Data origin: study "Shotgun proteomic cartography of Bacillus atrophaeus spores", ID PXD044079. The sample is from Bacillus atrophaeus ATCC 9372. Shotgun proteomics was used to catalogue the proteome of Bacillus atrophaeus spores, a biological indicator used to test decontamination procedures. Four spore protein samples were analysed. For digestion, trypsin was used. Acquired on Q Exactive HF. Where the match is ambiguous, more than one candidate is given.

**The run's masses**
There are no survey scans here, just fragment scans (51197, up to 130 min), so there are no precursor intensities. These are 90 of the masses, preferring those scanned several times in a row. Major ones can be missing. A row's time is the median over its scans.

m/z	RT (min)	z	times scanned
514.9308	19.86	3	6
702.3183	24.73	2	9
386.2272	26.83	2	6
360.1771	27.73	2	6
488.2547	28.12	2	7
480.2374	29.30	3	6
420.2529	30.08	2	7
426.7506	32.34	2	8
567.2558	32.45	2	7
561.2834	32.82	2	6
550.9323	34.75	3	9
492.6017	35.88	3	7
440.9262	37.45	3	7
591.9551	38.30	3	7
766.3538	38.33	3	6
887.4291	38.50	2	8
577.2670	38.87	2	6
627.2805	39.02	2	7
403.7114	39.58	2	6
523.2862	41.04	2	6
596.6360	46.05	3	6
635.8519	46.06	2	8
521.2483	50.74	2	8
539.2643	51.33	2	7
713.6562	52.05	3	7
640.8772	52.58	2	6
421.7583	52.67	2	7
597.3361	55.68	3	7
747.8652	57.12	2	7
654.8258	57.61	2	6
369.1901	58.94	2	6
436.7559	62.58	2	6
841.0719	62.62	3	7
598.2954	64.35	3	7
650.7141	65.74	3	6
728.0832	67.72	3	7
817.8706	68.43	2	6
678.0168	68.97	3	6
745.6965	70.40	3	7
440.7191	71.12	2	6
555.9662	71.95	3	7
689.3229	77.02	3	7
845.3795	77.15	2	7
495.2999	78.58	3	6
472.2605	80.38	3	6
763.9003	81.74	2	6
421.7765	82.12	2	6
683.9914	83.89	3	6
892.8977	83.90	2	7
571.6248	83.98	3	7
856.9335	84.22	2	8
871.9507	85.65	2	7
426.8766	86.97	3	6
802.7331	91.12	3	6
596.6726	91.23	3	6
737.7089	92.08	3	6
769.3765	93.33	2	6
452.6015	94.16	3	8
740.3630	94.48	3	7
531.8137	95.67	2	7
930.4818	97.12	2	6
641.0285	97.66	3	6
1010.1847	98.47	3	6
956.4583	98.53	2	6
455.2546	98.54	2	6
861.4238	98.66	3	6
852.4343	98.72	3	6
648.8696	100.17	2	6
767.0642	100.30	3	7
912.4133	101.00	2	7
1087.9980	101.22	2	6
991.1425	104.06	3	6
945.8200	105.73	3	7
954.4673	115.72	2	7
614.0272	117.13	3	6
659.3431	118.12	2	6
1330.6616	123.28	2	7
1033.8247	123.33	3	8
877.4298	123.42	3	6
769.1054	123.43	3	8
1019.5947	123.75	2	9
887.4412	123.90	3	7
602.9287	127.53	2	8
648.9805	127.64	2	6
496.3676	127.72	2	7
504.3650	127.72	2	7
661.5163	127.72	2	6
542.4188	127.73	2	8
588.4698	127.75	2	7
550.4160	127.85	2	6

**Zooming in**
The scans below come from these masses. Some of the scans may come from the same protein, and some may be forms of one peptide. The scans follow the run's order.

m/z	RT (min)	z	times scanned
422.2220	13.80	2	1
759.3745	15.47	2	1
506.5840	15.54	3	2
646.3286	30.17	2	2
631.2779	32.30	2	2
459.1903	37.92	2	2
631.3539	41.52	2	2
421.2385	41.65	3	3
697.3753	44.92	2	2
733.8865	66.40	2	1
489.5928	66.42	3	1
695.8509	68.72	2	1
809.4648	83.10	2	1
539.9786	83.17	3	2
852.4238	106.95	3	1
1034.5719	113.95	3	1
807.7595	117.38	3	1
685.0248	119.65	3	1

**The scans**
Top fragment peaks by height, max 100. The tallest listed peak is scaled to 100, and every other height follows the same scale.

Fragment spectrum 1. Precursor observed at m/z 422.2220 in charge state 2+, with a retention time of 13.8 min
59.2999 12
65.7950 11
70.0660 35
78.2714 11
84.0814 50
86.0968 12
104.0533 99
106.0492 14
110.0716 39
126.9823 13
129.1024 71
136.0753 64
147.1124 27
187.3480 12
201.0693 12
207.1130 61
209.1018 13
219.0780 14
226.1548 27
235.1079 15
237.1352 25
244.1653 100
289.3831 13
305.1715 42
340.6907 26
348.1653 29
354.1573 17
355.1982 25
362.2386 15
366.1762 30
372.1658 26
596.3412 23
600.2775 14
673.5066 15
Marked peaks: {"244.1653": "y2", "129.1024": "y1-H2O", "136.0753": "Imm-Y", "207.1130": "a2", "84.0814": "Imm-K-NH3", "305.1715": "y5²⁺", "110.0716": "Imm-H", "70.0660": "Imm-P", "366.1762": "HVE internal", "348.1653": "HVE-H2O internal", "226.1548": "y2-H2O", "147.1124": "y1", "340.6907": "y6²⁺", "372.1658": "b3", "355.1982": "y3-H2O", "237.1352": "HV internal", "354.1573": "b3-H2O", "235.1079": "b2", "600.2775": "b5", "209.1018": "AH internal"}
Best candidate: YAHVEPK, 0.99

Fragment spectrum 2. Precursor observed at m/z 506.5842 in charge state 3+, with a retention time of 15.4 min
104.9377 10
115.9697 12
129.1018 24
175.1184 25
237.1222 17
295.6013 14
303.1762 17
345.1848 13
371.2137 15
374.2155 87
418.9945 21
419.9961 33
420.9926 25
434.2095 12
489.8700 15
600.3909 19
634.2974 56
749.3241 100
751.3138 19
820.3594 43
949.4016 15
Marked peaks: {"749.3241": "y6", "374.2155": "y3", "634.2974": "y5", "820.3594": "y7", "175.1184": "y1", "129.1018": "b2²⁺", "303.1762": "y2", "949.4016": "y8", "434.2095": "b8-NH3²⁺"}
Best candidate: KKTPNEADEMAQR, 0.99

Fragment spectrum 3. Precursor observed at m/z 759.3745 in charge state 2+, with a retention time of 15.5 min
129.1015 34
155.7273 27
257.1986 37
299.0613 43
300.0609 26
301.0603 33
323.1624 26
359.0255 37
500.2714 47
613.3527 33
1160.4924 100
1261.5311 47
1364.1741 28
Marked peaks: {"1160.4924": "y10", "1261.5311": "y11", "257.1986": "b2"}
Best candidate: KKTPNEADEMAQR, 0.60

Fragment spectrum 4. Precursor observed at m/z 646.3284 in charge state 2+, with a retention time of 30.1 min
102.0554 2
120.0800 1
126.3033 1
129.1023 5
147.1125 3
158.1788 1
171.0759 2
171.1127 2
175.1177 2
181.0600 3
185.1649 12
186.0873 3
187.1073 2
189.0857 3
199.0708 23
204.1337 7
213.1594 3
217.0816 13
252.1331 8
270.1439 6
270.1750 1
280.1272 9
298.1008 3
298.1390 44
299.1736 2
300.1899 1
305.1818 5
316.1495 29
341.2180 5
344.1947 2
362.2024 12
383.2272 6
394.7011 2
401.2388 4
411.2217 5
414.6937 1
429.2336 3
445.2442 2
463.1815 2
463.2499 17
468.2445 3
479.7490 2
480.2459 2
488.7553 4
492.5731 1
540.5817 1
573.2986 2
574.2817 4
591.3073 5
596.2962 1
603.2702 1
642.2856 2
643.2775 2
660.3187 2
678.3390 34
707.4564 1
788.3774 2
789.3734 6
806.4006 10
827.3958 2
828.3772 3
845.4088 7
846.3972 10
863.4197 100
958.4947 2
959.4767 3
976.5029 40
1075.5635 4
Marked peaks: {"863.4197": "y9", "298.1390": "b3-H2O", "976.5029": "y10", "678.3390": "y7", "316.1495": "b3", "199.0708": "b2-H2O", "463.2499": "y5", "217.0816": "b2", "362.2024": "y4", "185.1649": "VI-CO internal", "846.3972": "y9-NH3", "806.4006": "y8", "204.1337": "y2", "845.4088": "y9-H2O", "789.3734": "y8-NH3", "129.1023": "y1-H2O", "411.2217": "b4-H2O", "305.1818": "y3", "591.3073": "y6", "488.7553": "y10²⁺", "401.2388": "a4", "1075.5635": "y11", "574.2817": "y6-NH3", "189.0857": "a2", "468.2445": "b5-H2O", "429.2336": "b4", "147.1125": "y1", "213.1594": "VI internal", "959.4767": "y10-NH3", "186.0873": "GQ internal", "958.4947": "y10-H2O", "480.2459": "y10-NH3²⁺", "445.2442": "y5-H2O", "102.0554": "a1", "344.1947": "y4-H2O", "171.1127": "IG internal", "573.2986": "y6-H2O", "479.7490": "y10-H2O²⁺", "187.1073": "y2-NH3", "394.7011": "y8-H2O²⁺", "596.2962": "b6-H2O", "300.1899": "SVI internal"}
Best candidate: ESVIGQSQTGTGK, 0.99

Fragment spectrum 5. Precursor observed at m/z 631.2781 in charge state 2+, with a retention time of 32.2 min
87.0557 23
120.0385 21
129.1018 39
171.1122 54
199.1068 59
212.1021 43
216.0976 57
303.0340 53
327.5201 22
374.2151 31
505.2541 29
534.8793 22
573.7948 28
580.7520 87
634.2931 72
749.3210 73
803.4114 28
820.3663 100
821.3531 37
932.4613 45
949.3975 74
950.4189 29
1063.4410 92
Compared with scan 2, the neutral mass is about 256.19 Da lighter. The peaks in common include scan 2's y3, y5, y6, y7 and y8.
Marked peaks: {"820.3663": "y7", "1063.4410": "y9", "580.7520": "y10²⁺", "949.3975": "y8", "749.3210": "y6", "634.2931": "y5", "199.1068": "b2", "171.1122": "a2", "212.1021": "PN internal", "374.2151": "y3", "505.2541": "y4", "87.0557": "Imm-N"}
Best candidate: TPNEADEMAQR, 0.99

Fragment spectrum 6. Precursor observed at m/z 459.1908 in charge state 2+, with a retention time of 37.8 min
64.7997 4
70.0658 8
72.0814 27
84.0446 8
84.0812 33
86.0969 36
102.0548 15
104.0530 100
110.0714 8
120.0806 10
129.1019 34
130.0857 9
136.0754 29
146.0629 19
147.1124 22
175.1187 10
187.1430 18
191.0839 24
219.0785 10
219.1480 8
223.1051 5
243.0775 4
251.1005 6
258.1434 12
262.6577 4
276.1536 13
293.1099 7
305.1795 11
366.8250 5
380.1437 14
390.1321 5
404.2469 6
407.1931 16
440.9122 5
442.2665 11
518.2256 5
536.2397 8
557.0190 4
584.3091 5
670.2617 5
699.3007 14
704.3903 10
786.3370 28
Marked peaks: {"104.0530": "Imm-M", "129.1019": "y1-H2O", "84.0812": "Imm-K-NH3", "136.0754": "Imm-Y", "786.3370": "y6", "191.0839": "a2", "147.1124": "y1", "407.1931": "y3", "102.0548": "Imm-E", "699.3007": "y5", "380.1437": "SYE internal", "276.1536": "y2", "258.1434": "y2-H2O", "219.0785": "b2", "130.0857": "y1-NH3", "536.2397": "y4", "84.0446": "Imm-E-H2O", "293.1099": "YE internal", "251.1005": "SY internal", "223.1051": "SY-CO internal", "518.2256": "y4-H2O", "390.1321": "EME internal"}
Best candidate: MSYEMEK, 0.99

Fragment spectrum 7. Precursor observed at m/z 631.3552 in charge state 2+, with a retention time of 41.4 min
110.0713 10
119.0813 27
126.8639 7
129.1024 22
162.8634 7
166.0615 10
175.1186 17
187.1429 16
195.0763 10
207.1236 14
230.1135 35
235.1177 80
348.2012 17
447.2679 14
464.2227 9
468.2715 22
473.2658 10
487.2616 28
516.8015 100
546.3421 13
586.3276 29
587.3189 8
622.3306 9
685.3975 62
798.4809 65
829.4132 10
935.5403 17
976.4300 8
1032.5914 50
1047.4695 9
Marked peaks: {"516.8015": "y10²⁺", "235.1177": "PH internal", "798.4809": "y8", "685.3975": "y7", "1032.5914": "y10", "230.1135": "b2", "586.3276": "y6", "487.2616": "y5", "468.2715": "y9²⁺", "348.2012": "PHL internal", "175.1186": "y1", "935.5403": "y9", "207.1236": "PH-CO internal", "447.2679": "PHLV internal", "546.3421": "PHLVV internal", "110.0713": "Imm-H", "464.2227": "b4"}
Best candidate: TQPHLVVGTPGR, 0.99

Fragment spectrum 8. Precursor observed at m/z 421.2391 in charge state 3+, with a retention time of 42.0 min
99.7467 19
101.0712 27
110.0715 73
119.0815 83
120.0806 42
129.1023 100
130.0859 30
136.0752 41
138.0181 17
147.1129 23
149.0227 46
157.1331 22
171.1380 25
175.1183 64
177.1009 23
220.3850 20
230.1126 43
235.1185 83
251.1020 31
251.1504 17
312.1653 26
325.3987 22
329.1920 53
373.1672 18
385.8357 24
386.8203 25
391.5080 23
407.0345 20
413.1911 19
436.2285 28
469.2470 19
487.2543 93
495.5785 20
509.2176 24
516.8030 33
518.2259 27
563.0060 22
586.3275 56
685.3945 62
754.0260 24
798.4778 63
Same neutral mass as scan 7, at another charge. Shared peaks include that scan's b2, y1, y5, y6, y7, y8 and y10²⁺.
Marked peaks: {"487.2543": "y5", "110.0715": "Imm-H", "175.1183": "y1", "798.4778": "y8", "685.3945": "y7", "586.3275": "y6", "329.1920": "y3", "230.1126": "b2", "516.8030": "y10²⁺", "101.0712": "Imm-Q", "312.1653": "y3-NH3", "469.2470": "y5-H2O"}
Best candidate: TQPHLVVGTPGR, 0.99

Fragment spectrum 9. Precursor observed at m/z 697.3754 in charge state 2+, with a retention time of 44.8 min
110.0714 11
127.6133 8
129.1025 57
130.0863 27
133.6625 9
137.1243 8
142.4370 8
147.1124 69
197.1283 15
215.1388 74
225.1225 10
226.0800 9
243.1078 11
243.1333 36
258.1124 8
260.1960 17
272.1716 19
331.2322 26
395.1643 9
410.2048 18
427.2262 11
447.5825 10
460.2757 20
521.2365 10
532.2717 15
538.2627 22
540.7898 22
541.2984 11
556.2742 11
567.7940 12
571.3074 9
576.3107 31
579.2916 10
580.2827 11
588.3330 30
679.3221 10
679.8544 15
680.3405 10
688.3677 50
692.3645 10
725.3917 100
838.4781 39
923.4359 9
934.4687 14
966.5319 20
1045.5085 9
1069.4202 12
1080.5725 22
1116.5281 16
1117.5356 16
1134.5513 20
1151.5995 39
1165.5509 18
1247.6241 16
Marked peaks: {"725.3917": "y6", "215.1388": "a2", "147.1124": "y1", "129.1025": "y1-H2O", "688.3677": "precursor-H2O²⁺", "838.4781": "y7", "1151.5995": "y10", "243.1333": "b2", "576.3107": "y10²⁺", "588.3330": "y5", "130.0863": "y1-NH3", "331.2322": "y3", "538.2627": "b5-H2O", "540.7898": "y9²⁺", "1080.5725": "y9", "460.2757": "y4", "966.5319": "y8", "1134.5513": "b10", "410.2048": "b4-H2O", "260.1960": "y2", "1247.6241": "b11", "1117.5356": "b10-NH3", "1116.5281": "b10-H2O", "934.4687": "b8", "567.7940": "y10-NH3²⁺", "110.0714": "Imm-H", "243.1078": "NQ internal", "556.2742": "b5", "427.2262": "LANQ internal", "225.1225": "b2-H2O", "571.3074": "y5-NH3", "1045.5085": "b9-H2O", "395.1643": "HQE internal"}
Best candidate: ELANQIHQEALK, 0.99

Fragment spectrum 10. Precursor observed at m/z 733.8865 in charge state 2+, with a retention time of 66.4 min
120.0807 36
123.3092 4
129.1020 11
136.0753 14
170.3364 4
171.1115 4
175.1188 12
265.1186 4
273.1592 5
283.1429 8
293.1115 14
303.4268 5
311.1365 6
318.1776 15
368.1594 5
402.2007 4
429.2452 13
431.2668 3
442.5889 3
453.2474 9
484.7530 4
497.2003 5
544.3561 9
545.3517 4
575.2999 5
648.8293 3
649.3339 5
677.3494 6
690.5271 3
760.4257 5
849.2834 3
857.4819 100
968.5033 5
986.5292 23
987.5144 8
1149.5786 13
Marked peaks: {"857.4819": "y7", "120.0807": "Imm-F", "986.5292": "y8", "318.1776": "b3", "136.0753": "Imm-Y", "293.1115": "YE internal", "1149.5786": "y9", "429.2452": "y7²⁺", "175.1188": "y1", "544.3561": "y4", "283.1429": "FY-CO internal", "677.3494": "y11²⁺", "311.1365": "FY internal", "368.1594": "GFY internal", "968.5033": "y8-H2O", "760.4257": "y6", "497.2003": "GFYE internal", "575.2999": "y9²⁺", "484.7530": "y8-H2O²⁺", "171.1115": "b2", "265.1186": "YE-CO internal", "648.8293": "y10²⁺", "431.2668": "y3"}
Best candidate: LGFYEPTDIQKR, 0.99

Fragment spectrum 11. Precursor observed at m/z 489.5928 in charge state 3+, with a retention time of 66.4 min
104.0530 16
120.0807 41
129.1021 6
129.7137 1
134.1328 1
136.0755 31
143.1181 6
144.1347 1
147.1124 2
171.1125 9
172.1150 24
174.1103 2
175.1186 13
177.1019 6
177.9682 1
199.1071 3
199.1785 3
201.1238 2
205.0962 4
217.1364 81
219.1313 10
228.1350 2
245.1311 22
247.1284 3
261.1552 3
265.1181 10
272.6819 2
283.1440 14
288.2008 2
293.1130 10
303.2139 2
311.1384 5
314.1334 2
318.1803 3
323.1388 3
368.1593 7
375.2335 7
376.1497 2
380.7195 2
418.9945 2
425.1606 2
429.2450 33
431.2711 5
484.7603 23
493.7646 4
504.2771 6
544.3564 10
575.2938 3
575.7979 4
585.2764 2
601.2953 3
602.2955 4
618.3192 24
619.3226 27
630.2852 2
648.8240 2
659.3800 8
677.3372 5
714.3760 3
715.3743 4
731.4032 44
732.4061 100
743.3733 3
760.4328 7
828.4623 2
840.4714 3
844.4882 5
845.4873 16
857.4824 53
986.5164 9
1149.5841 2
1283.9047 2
The same neutral mass as scan 10, at another charge and at about the same time. Shared peaks include scan 10's y6, y7, y7²⁺, y8, y9, y9²⁺, y10²⁺ and y11²⁺.
Marked peaks: {"857.4824": "y7", "120.0807": "Imm-F", "429.2450": "y7²⁺", "136.0755": "Imm-Y", "484.7603": "y8-H2O²⁺", "175.1186": "y1", "544.3564": "y4", "986.5164": "y8", "171.1125": "b2", "659.3800": "y5", "760.4328": "y6", "368.1593": "GFY internal", "143.1181": "a2", "677.3372": "y11²⁺", "431.2711": "y3", "575.7979": "y9²⁺ isotope", "493.7646": "y8²⁺", "575.2938": "y9²⁺", "318.1803": "b3", "648.8240": "y10²⁺", "303.2139": "y2", "314.1334": "PTD internal", "1149.5841": "y9", "272.6819": "y4²⁺", "380.7195": "y6²⁺"}
Best candidate: LGFYEPTDIQKR, 0.99
Likely interfering peptide: MILNESLR/2 at m/z 488.27, with b2 245.1311, y2 288.2008, y3 375.2335, y4 504.2771, y5 618.3192, y6 731.4032, y7 844.4882

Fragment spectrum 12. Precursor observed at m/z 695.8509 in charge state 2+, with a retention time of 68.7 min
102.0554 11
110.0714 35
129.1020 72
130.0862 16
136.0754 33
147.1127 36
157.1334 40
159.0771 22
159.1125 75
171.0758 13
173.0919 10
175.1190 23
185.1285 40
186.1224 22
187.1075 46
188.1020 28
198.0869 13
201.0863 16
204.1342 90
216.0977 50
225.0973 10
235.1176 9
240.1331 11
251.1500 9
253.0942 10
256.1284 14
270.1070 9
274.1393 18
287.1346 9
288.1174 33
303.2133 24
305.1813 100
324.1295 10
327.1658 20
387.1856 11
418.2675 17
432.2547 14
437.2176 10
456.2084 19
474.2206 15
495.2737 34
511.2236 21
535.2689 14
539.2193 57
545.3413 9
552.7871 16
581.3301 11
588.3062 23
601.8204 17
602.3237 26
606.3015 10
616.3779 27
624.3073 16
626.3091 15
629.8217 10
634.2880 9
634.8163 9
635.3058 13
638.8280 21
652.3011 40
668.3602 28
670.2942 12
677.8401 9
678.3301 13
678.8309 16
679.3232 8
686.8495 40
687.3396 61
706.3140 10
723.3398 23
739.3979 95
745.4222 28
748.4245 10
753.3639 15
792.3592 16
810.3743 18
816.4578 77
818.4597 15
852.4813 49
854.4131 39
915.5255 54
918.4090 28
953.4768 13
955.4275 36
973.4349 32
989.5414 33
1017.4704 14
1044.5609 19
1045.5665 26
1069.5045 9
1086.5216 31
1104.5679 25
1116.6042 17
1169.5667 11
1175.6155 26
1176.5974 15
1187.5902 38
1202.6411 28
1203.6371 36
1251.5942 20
Marked peaks: {"305.1813": "y3", "739.3979": "y7", "204.1342": "y2", "129.1020": "y1-H2O", "687.3396": "precursor-NH3²⁺", "539.2193": "b5", "216.0977": "b2", "852.4813": "y8", "187.1075": "y2-NH3", "652.3011": "b6", "185.1285": "IA internal", "686.8495": "precursor-H2O²⁺", "157.1334": "IA-CO internal", "147.1127": "y1", "955.4275": "b9-H2O", "110.0714": "Imm-H", "495.2737": "y9²⁺", "989.5414": "y9", "136.0754": "Imm-Y", "288.1174": "TAD internal", "973.4349": "b9", "1086.5216": "b10", "668.3602": "y6", "188.1020": "a2", "1175.6155": "y11", "1104.5679": "y10", "723.3398": "b7", "588.3062": "y11²⁺", "186.1224": "y2-H2O", "159.0771": "AS internal", "511.2236": "a5", "638.8280": "y12²⁺", "810.3743": "b8", "418.2675": "y4", "624.3073": "a6", "130.0862": "y1-NH3", "552.7871": "y10²⁺", "792.3592": "b8-H2O", "198.0869": "b2-H2O", "1169.5667": "b11-H2O", "581.3301": "y5", "437.2176": "ADHI internal", "629.8217": "y12-H2O²⁺", "253.0942": "DH internal", "173.0919": "TA internal", "225.0973": "DH-CO internal", "706.3140": "b7-NH3", "324.1295": "ADH internal", "287.1346": "b3", "251.1500": "HI internal", "270.1070": "b3-NH3", "634.2880": "b6-H2O"}
Best candidate: NTADHIASYLTGK, 0.99
Likely interfering peptide: SVSAEVAEAIEKR/2 at m/z 694.87, with y1 175.1190, b3 274.1393, y2 303.2133, y3 432.2547, b5 474.2206, y4 545.3413, y5 616.3779, y6 745.4222, y7 816.4578, y8 915.5255, y9 1044.5609, y11 1202.6411

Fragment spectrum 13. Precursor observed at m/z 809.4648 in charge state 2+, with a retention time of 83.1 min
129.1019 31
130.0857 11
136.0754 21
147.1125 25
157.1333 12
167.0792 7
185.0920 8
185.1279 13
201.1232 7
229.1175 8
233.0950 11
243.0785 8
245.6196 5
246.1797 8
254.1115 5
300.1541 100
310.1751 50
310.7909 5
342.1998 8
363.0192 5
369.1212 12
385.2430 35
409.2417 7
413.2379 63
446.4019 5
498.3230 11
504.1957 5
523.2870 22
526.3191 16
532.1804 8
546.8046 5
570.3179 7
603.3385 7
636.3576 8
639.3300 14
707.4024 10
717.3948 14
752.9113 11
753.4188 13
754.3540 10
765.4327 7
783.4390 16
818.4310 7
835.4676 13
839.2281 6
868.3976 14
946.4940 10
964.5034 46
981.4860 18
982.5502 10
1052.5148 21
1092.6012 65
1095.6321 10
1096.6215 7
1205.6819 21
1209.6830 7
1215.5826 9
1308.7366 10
Marked peaks: {"300.1541": "b3", "1092.6012": "y9", "413.2379": "b4", "310.1751": "y2", "964.5034": "y8", "385.2430": "a4", "129.1019": "y1-H2O", "147.1125": "y1", "523.2870": "y4", "1205.6819": "y10", "136.0754": "Imm-Y", "526.3191": "b5", "717.3948": "y12²⁺", "835.4676": "y7", "185.1279": "b2", "753.4188": "y13²⁺ isotope", "157.1333": "a2", "498.3230": "a5", "130.0857": "y1-NH3", "752.9113": "y13²⁺", "707.4024": "y6", "1095.6321": "b10", "946.4940": "y8-H2O", "982.5502": "b9", "1308.7366": "b12", "636.3576": "y5", "342.1998": "DLI internal", "229.1175": "DL internal", "1209.6830": "b11", "765.4327": "b7-H2O", "201.1232": "DL-CO internal", "818.4310": "y7-NH3", "409.2417": "y3", "603.3385": "y10²⁺", "546.8046": "y9²⁺"}
Best candidate: IADLIKEQALNVYK, 0.99

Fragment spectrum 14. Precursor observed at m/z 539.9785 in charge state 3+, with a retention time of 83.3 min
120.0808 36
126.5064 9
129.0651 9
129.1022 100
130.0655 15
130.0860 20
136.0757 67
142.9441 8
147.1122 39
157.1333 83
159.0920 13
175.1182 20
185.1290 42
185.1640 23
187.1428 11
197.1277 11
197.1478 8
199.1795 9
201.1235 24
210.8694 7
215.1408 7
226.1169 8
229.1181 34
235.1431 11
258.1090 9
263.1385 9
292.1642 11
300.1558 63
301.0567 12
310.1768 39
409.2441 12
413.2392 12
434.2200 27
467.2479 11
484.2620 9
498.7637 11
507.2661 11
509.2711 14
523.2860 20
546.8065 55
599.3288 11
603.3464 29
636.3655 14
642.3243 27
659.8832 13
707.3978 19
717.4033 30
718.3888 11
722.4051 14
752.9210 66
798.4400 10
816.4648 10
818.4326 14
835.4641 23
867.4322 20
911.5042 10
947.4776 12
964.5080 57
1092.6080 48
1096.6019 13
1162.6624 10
The same neutral mass as scan 13, at another charge and at about the same time. The peaks in common include scan 13's y6, y7, y8, y9, y9²⁺, y10²⁺, y12²⁺ and y13²⁺.
Marked peaks: {"129.1022": "y1-H2O", "157.1333": "a2", "136.0757": "Imm-Y", "752.9210": "y13²⁺", "300.1558": "b3", "964.5080": "y8", "546.8065": "y9²⁺", "1092.6080": "y9", "185.1290": "b2", "310.1768": "y2", "147.1122": "y1", "229.1181": "DL internal", "717.4033": "y12²⁺", "603.3464": "y10²⁺", "201.1235": "DL-CO internal", "835.4641": "y7", "523.2860": "y4", "130.0860": "y1-NH3", "707.3978": "y6", "636.3655": "y5", "818.4326": "y7-NH3", "659.8832": "y11²⁺", "409.2441": "y3", "947.4776": "y8-NH3", "413.2392": "b4", "235.1431": "VY-CO internal", "292.1642": "y2-H2O", "911.5042": "b8", "263.1385": "VY internal", "258.1090": "EQ internal"}
Best candidate: IADLIKEQALNVYK, 0.99

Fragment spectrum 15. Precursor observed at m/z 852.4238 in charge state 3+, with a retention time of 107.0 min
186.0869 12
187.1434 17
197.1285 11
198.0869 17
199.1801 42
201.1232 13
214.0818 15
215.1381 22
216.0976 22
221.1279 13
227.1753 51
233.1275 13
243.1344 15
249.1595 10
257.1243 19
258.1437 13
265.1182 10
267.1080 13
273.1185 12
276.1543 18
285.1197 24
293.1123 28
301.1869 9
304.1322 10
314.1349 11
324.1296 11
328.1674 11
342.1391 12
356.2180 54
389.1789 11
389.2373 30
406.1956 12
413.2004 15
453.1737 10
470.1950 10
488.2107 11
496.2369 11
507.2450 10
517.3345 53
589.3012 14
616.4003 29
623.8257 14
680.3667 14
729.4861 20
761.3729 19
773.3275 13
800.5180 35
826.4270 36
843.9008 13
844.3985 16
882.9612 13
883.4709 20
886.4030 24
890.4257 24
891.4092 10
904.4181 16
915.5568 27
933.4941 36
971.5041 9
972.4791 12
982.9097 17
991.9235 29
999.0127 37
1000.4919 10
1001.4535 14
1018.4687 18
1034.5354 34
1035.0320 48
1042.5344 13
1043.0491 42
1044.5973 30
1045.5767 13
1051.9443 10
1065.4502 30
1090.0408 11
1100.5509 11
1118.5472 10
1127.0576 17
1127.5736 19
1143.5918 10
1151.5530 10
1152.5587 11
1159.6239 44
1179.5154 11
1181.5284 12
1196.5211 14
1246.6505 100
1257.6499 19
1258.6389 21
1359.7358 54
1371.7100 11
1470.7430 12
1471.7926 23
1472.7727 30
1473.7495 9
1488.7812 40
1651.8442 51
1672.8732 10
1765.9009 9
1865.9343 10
Marked peaks: {"1246.6505": "y11", "1359.7358": "y12", "517.3345": "y4", "1651.8442": "y14", "1035.0320": "y18²⁺ isotope", "1159.6239": "y10", "1488.7812": "y13", "999.0127": "y17²⁺", "933.4941": "y16²⁺", "826.4270": "y14²⁺", "800.5180": "y7", "1034.5354": "y18²⁺", "1044.5973": "y9", "389.2373": "y3", "616.4003": "y5", "293.1123": "YE internal", "915.5568": "y8", "886.4030": "b10-H2O", "285.1197": "b4-H2O", "215.1381": "TI internal", "216.0976": "b3", "729.4861": "y6", "257.1243": "GQA internal", "276.1543": "y2", "1127.0576": "y20²⁺", "198.0869": "b3-H2O", "187.1434": "TI-CO internal", "904.4181": "b10", "243.1344": "EL internal", "1196.5211": "b12", "623.8257": "y11²⁺", "680.3667": "y12²⁺", "258.1437": "y2-H2O", "201.1232": "LS internal", "882.9612": "y15²⁺", "773.3275": "b9-H2O", "1470.7430": "y13-H2O", "186.0869": "GQ internal", "342.1391": "b5-H2O", "273.1185": "SGQ internal", "406.1956": "IYE internal", "488.2107": "b6", "1090.0408": "y19-NH3²⁺", "1179.5154": "b12-NH3", "197.1285": "TI-H2O internal", "304.1322": "AMT internal", "265.1182": "YE-CO internal", "470.1950": "b6-H2O", "1118.5472": "y20-NH3²⁺", "507.2450": "TIYE internal"}
Best candidate: AGSSGQAMTIYELSDEDALVKLEK, 0.99

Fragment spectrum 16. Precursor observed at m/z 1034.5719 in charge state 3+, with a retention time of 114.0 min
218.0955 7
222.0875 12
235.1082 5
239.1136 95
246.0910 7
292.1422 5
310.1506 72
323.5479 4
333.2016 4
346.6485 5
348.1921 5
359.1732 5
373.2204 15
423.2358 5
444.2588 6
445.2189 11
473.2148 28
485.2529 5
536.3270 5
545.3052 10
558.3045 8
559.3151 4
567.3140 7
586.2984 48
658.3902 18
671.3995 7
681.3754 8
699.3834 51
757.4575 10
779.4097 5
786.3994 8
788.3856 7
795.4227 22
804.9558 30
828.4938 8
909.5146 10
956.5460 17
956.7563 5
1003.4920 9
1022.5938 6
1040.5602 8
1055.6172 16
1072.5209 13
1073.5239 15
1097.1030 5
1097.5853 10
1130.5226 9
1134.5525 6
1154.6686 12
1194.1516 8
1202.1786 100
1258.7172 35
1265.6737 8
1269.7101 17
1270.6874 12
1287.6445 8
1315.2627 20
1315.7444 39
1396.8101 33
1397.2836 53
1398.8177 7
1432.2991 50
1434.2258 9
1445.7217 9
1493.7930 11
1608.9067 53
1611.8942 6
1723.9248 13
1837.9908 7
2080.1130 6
Marked peaks: {"1202.1786": "y22²⁺", "239.1136": "b2", "310.1506": "b3", "1608.9067": "y15", "699.3834": "b6", "1432.2991": "y26²⁺", "586.2984": "b5", "1258.7172": "y23²⁺", "804.9558": "y15²⁺", "473.2148": "b4", "1315.2627": "y24²⁺", "658.3902": "y6", "956.5460": "y9", "1269.7101": "y12", "1055.6172": "y10", "373.2204": "y3", "1723.9248": "y16", "1270.6874": "b23-NH3²⁺", "1154.6686": "y11", "1493.7930": "b13", "445.2189": "a4", "545.3052": "y5", "909.5146": "b8", "757.4575": "y7", "1265.6737": "b11", "681.3754": "b6-H2O", "828.4938": "y8", "558.3045": "a5", "1040.5602": "y19²⁺", "567.3140": "PLLNE internal", "444.2588": "y4", "1022.5938": "b9", "2080.1130": "y19", "1097.1030": "y20²⁺", "348.1921": "AYL internal", "235.1082": "AY internal", "292.1422": "b3-H2O", "485.2529": "HAYL internal"}
Best candidate: THAYLLPLLNEIDPNKDVVQAVITAPTR, 0.99

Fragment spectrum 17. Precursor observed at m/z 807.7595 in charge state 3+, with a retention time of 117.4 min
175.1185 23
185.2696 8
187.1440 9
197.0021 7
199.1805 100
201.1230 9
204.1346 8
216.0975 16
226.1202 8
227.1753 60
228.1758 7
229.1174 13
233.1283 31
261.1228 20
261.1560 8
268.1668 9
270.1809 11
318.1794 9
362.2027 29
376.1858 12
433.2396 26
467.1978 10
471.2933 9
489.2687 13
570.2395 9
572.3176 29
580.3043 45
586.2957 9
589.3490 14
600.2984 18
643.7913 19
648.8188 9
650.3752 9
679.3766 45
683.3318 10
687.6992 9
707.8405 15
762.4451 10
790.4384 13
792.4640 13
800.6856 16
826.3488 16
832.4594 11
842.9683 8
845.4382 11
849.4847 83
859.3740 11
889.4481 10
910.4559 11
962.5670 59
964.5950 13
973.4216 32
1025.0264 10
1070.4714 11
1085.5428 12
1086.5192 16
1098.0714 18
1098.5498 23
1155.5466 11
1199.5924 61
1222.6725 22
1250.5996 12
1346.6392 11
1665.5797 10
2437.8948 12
Marked peaks: {"199.1805": "a2", "849.4847": "y8", "1199.5924": "b10", "227.1753": "b2", "962.5670": "y9", "679.3766": "y6", "580.3043": "y5", "233.1283": "PY-CO internal", "362.2027": "y3", "433.2396": "y4", "1222.6725": "y11", "261.1228": "PY internal", "600.2984": "b10²⁺", "1098.0714": "y19²⁺", "216.0975": "NT internal", "489.2687": "b4", "229.1174": "DI internal", "792.4640": "y7", "376.1858": "LFD internal", "1085.5428": "b9", "910.4559": "y16²⁺", "832.4594": "y8-NH3", "270.1809": "GIV internal", "467.1978": "SHQN internal", "648.8188": "b11²⁺", "201.1230": "DI-CO internal", "318.1794": "VFA internal"}
Best candidate: LLFDIMSHQNPYLGIVFANTK, 0.99

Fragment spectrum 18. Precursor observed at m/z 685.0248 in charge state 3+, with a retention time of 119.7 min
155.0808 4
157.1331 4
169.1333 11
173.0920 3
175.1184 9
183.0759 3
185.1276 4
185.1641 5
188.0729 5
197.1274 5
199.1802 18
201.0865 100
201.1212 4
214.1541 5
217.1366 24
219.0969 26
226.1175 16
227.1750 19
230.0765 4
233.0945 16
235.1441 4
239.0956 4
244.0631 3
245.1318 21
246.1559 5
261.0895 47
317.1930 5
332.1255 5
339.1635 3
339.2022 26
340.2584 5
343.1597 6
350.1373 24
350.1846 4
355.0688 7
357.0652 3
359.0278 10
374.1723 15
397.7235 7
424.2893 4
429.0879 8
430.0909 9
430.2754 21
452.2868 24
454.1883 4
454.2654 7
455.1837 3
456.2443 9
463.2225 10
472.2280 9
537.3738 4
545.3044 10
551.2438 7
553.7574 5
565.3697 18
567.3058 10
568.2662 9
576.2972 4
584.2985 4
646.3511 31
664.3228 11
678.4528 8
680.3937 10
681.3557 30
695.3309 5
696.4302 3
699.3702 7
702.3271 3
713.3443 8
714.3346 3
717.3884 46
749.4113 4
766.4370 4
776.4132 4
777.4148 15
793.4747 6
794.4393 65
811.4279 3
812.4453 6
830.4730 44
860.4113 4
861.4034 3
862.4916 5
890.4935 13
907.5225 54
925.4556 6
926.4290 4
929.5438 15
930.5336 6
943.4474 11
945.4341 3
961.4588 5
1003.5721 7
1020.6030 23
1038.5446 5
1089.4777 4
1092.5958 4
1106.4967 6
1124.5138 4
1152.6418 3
Marked peaks: {"717.3884": "y7", "830.4730": "y8", "646.3511": "y6", "430.2754": "y4", "929.5438": "y9", "943.4474": "b8-H2O", "545.3044": "y5", "175.1184": "y1", "713.3443": "b6", "699.3702": "y7-H2O", "1106.4967": "b9-H2O", "343.1597": "IND internal", "695.3309": "b6-H2O", "961.4588": "b8", "317.1930": "y3", "214.1541": "a2", "246.1559": "y2", "1124.5138": "b9", "1092.5958": "y10", "454.1883": "b4-NH3", "584.2985": "b5", "860.4113": "b7", "339.1635": "b3-NH3"}
Best candidate: QINDLEFTYVIATDLAAR, 0.99
Likely interfering peptide: LLNDPQLILMEA/2 at m/z 685.37, with y2 219.0969, b2 227.1750, y3 350.1373, b4 456.2443, y4 463.2225, b6 681.3557, b7 794.4393, b8 907.5225, b9 1020.6030

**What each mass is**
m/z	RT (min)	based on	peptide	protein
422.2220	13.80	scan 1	YAHVEPK	cshB
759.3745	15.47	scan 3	KKTPNEADEMAQR (uncertain)	cshB, if the peptide is right
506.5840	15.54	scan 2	KKTPNEADEMAQR	cshB
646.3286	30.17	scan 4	ESVIGQSQTGTGK	cshB
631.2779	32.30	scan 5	TPNEADEMAQR	cshB
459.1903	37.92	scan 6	MSYEMEK	cshB
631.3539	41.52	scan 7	TQPHLVVGTPGR	cshB
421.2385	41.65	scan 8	TQPHLVVGTPGR	cshB
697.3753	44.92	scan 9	ELANQIHQEALK	cshB
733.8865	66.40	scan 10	LGFYEPTDIQKR	cshB
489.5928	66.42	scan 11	LGFYEPTDIQKR	cshB
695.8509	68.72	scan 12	NTADHIASYLTGK	cshB
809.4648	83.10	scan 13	IADLIKEQALNVYK	cshB
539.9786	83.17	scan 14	IADLIKEQALNVYK	cshB
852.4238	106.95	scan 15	AGSSGQAMTIYELSDEDALVKLEK	cshB
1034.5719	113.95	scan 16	THAYLLPLLNEIDPNKDVVQAVITAPTR	cshB
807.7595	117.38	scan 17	LLFDIMSHQNPYLGIVFANTK	cshB
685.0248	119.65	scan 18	QINDLEFTYVIATDLAAR	cshB

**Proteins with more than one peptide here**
- Scans 1, 2, 4, 5, 6, 7, 8, 9, 10, 11, 12, 13, 14, 15, 16, 17 and 18: 14 peptides of DEAD-box ATP-dependent RNA helicase CshB (cshB, A0ABN3ZFP7). These scans cover residues 22-33, 42-94, 124-149, 207-213, 235-268, 290-307, 339-362, 390-402 and 418-424 of its 438 residues. Scan 3 may belong here too.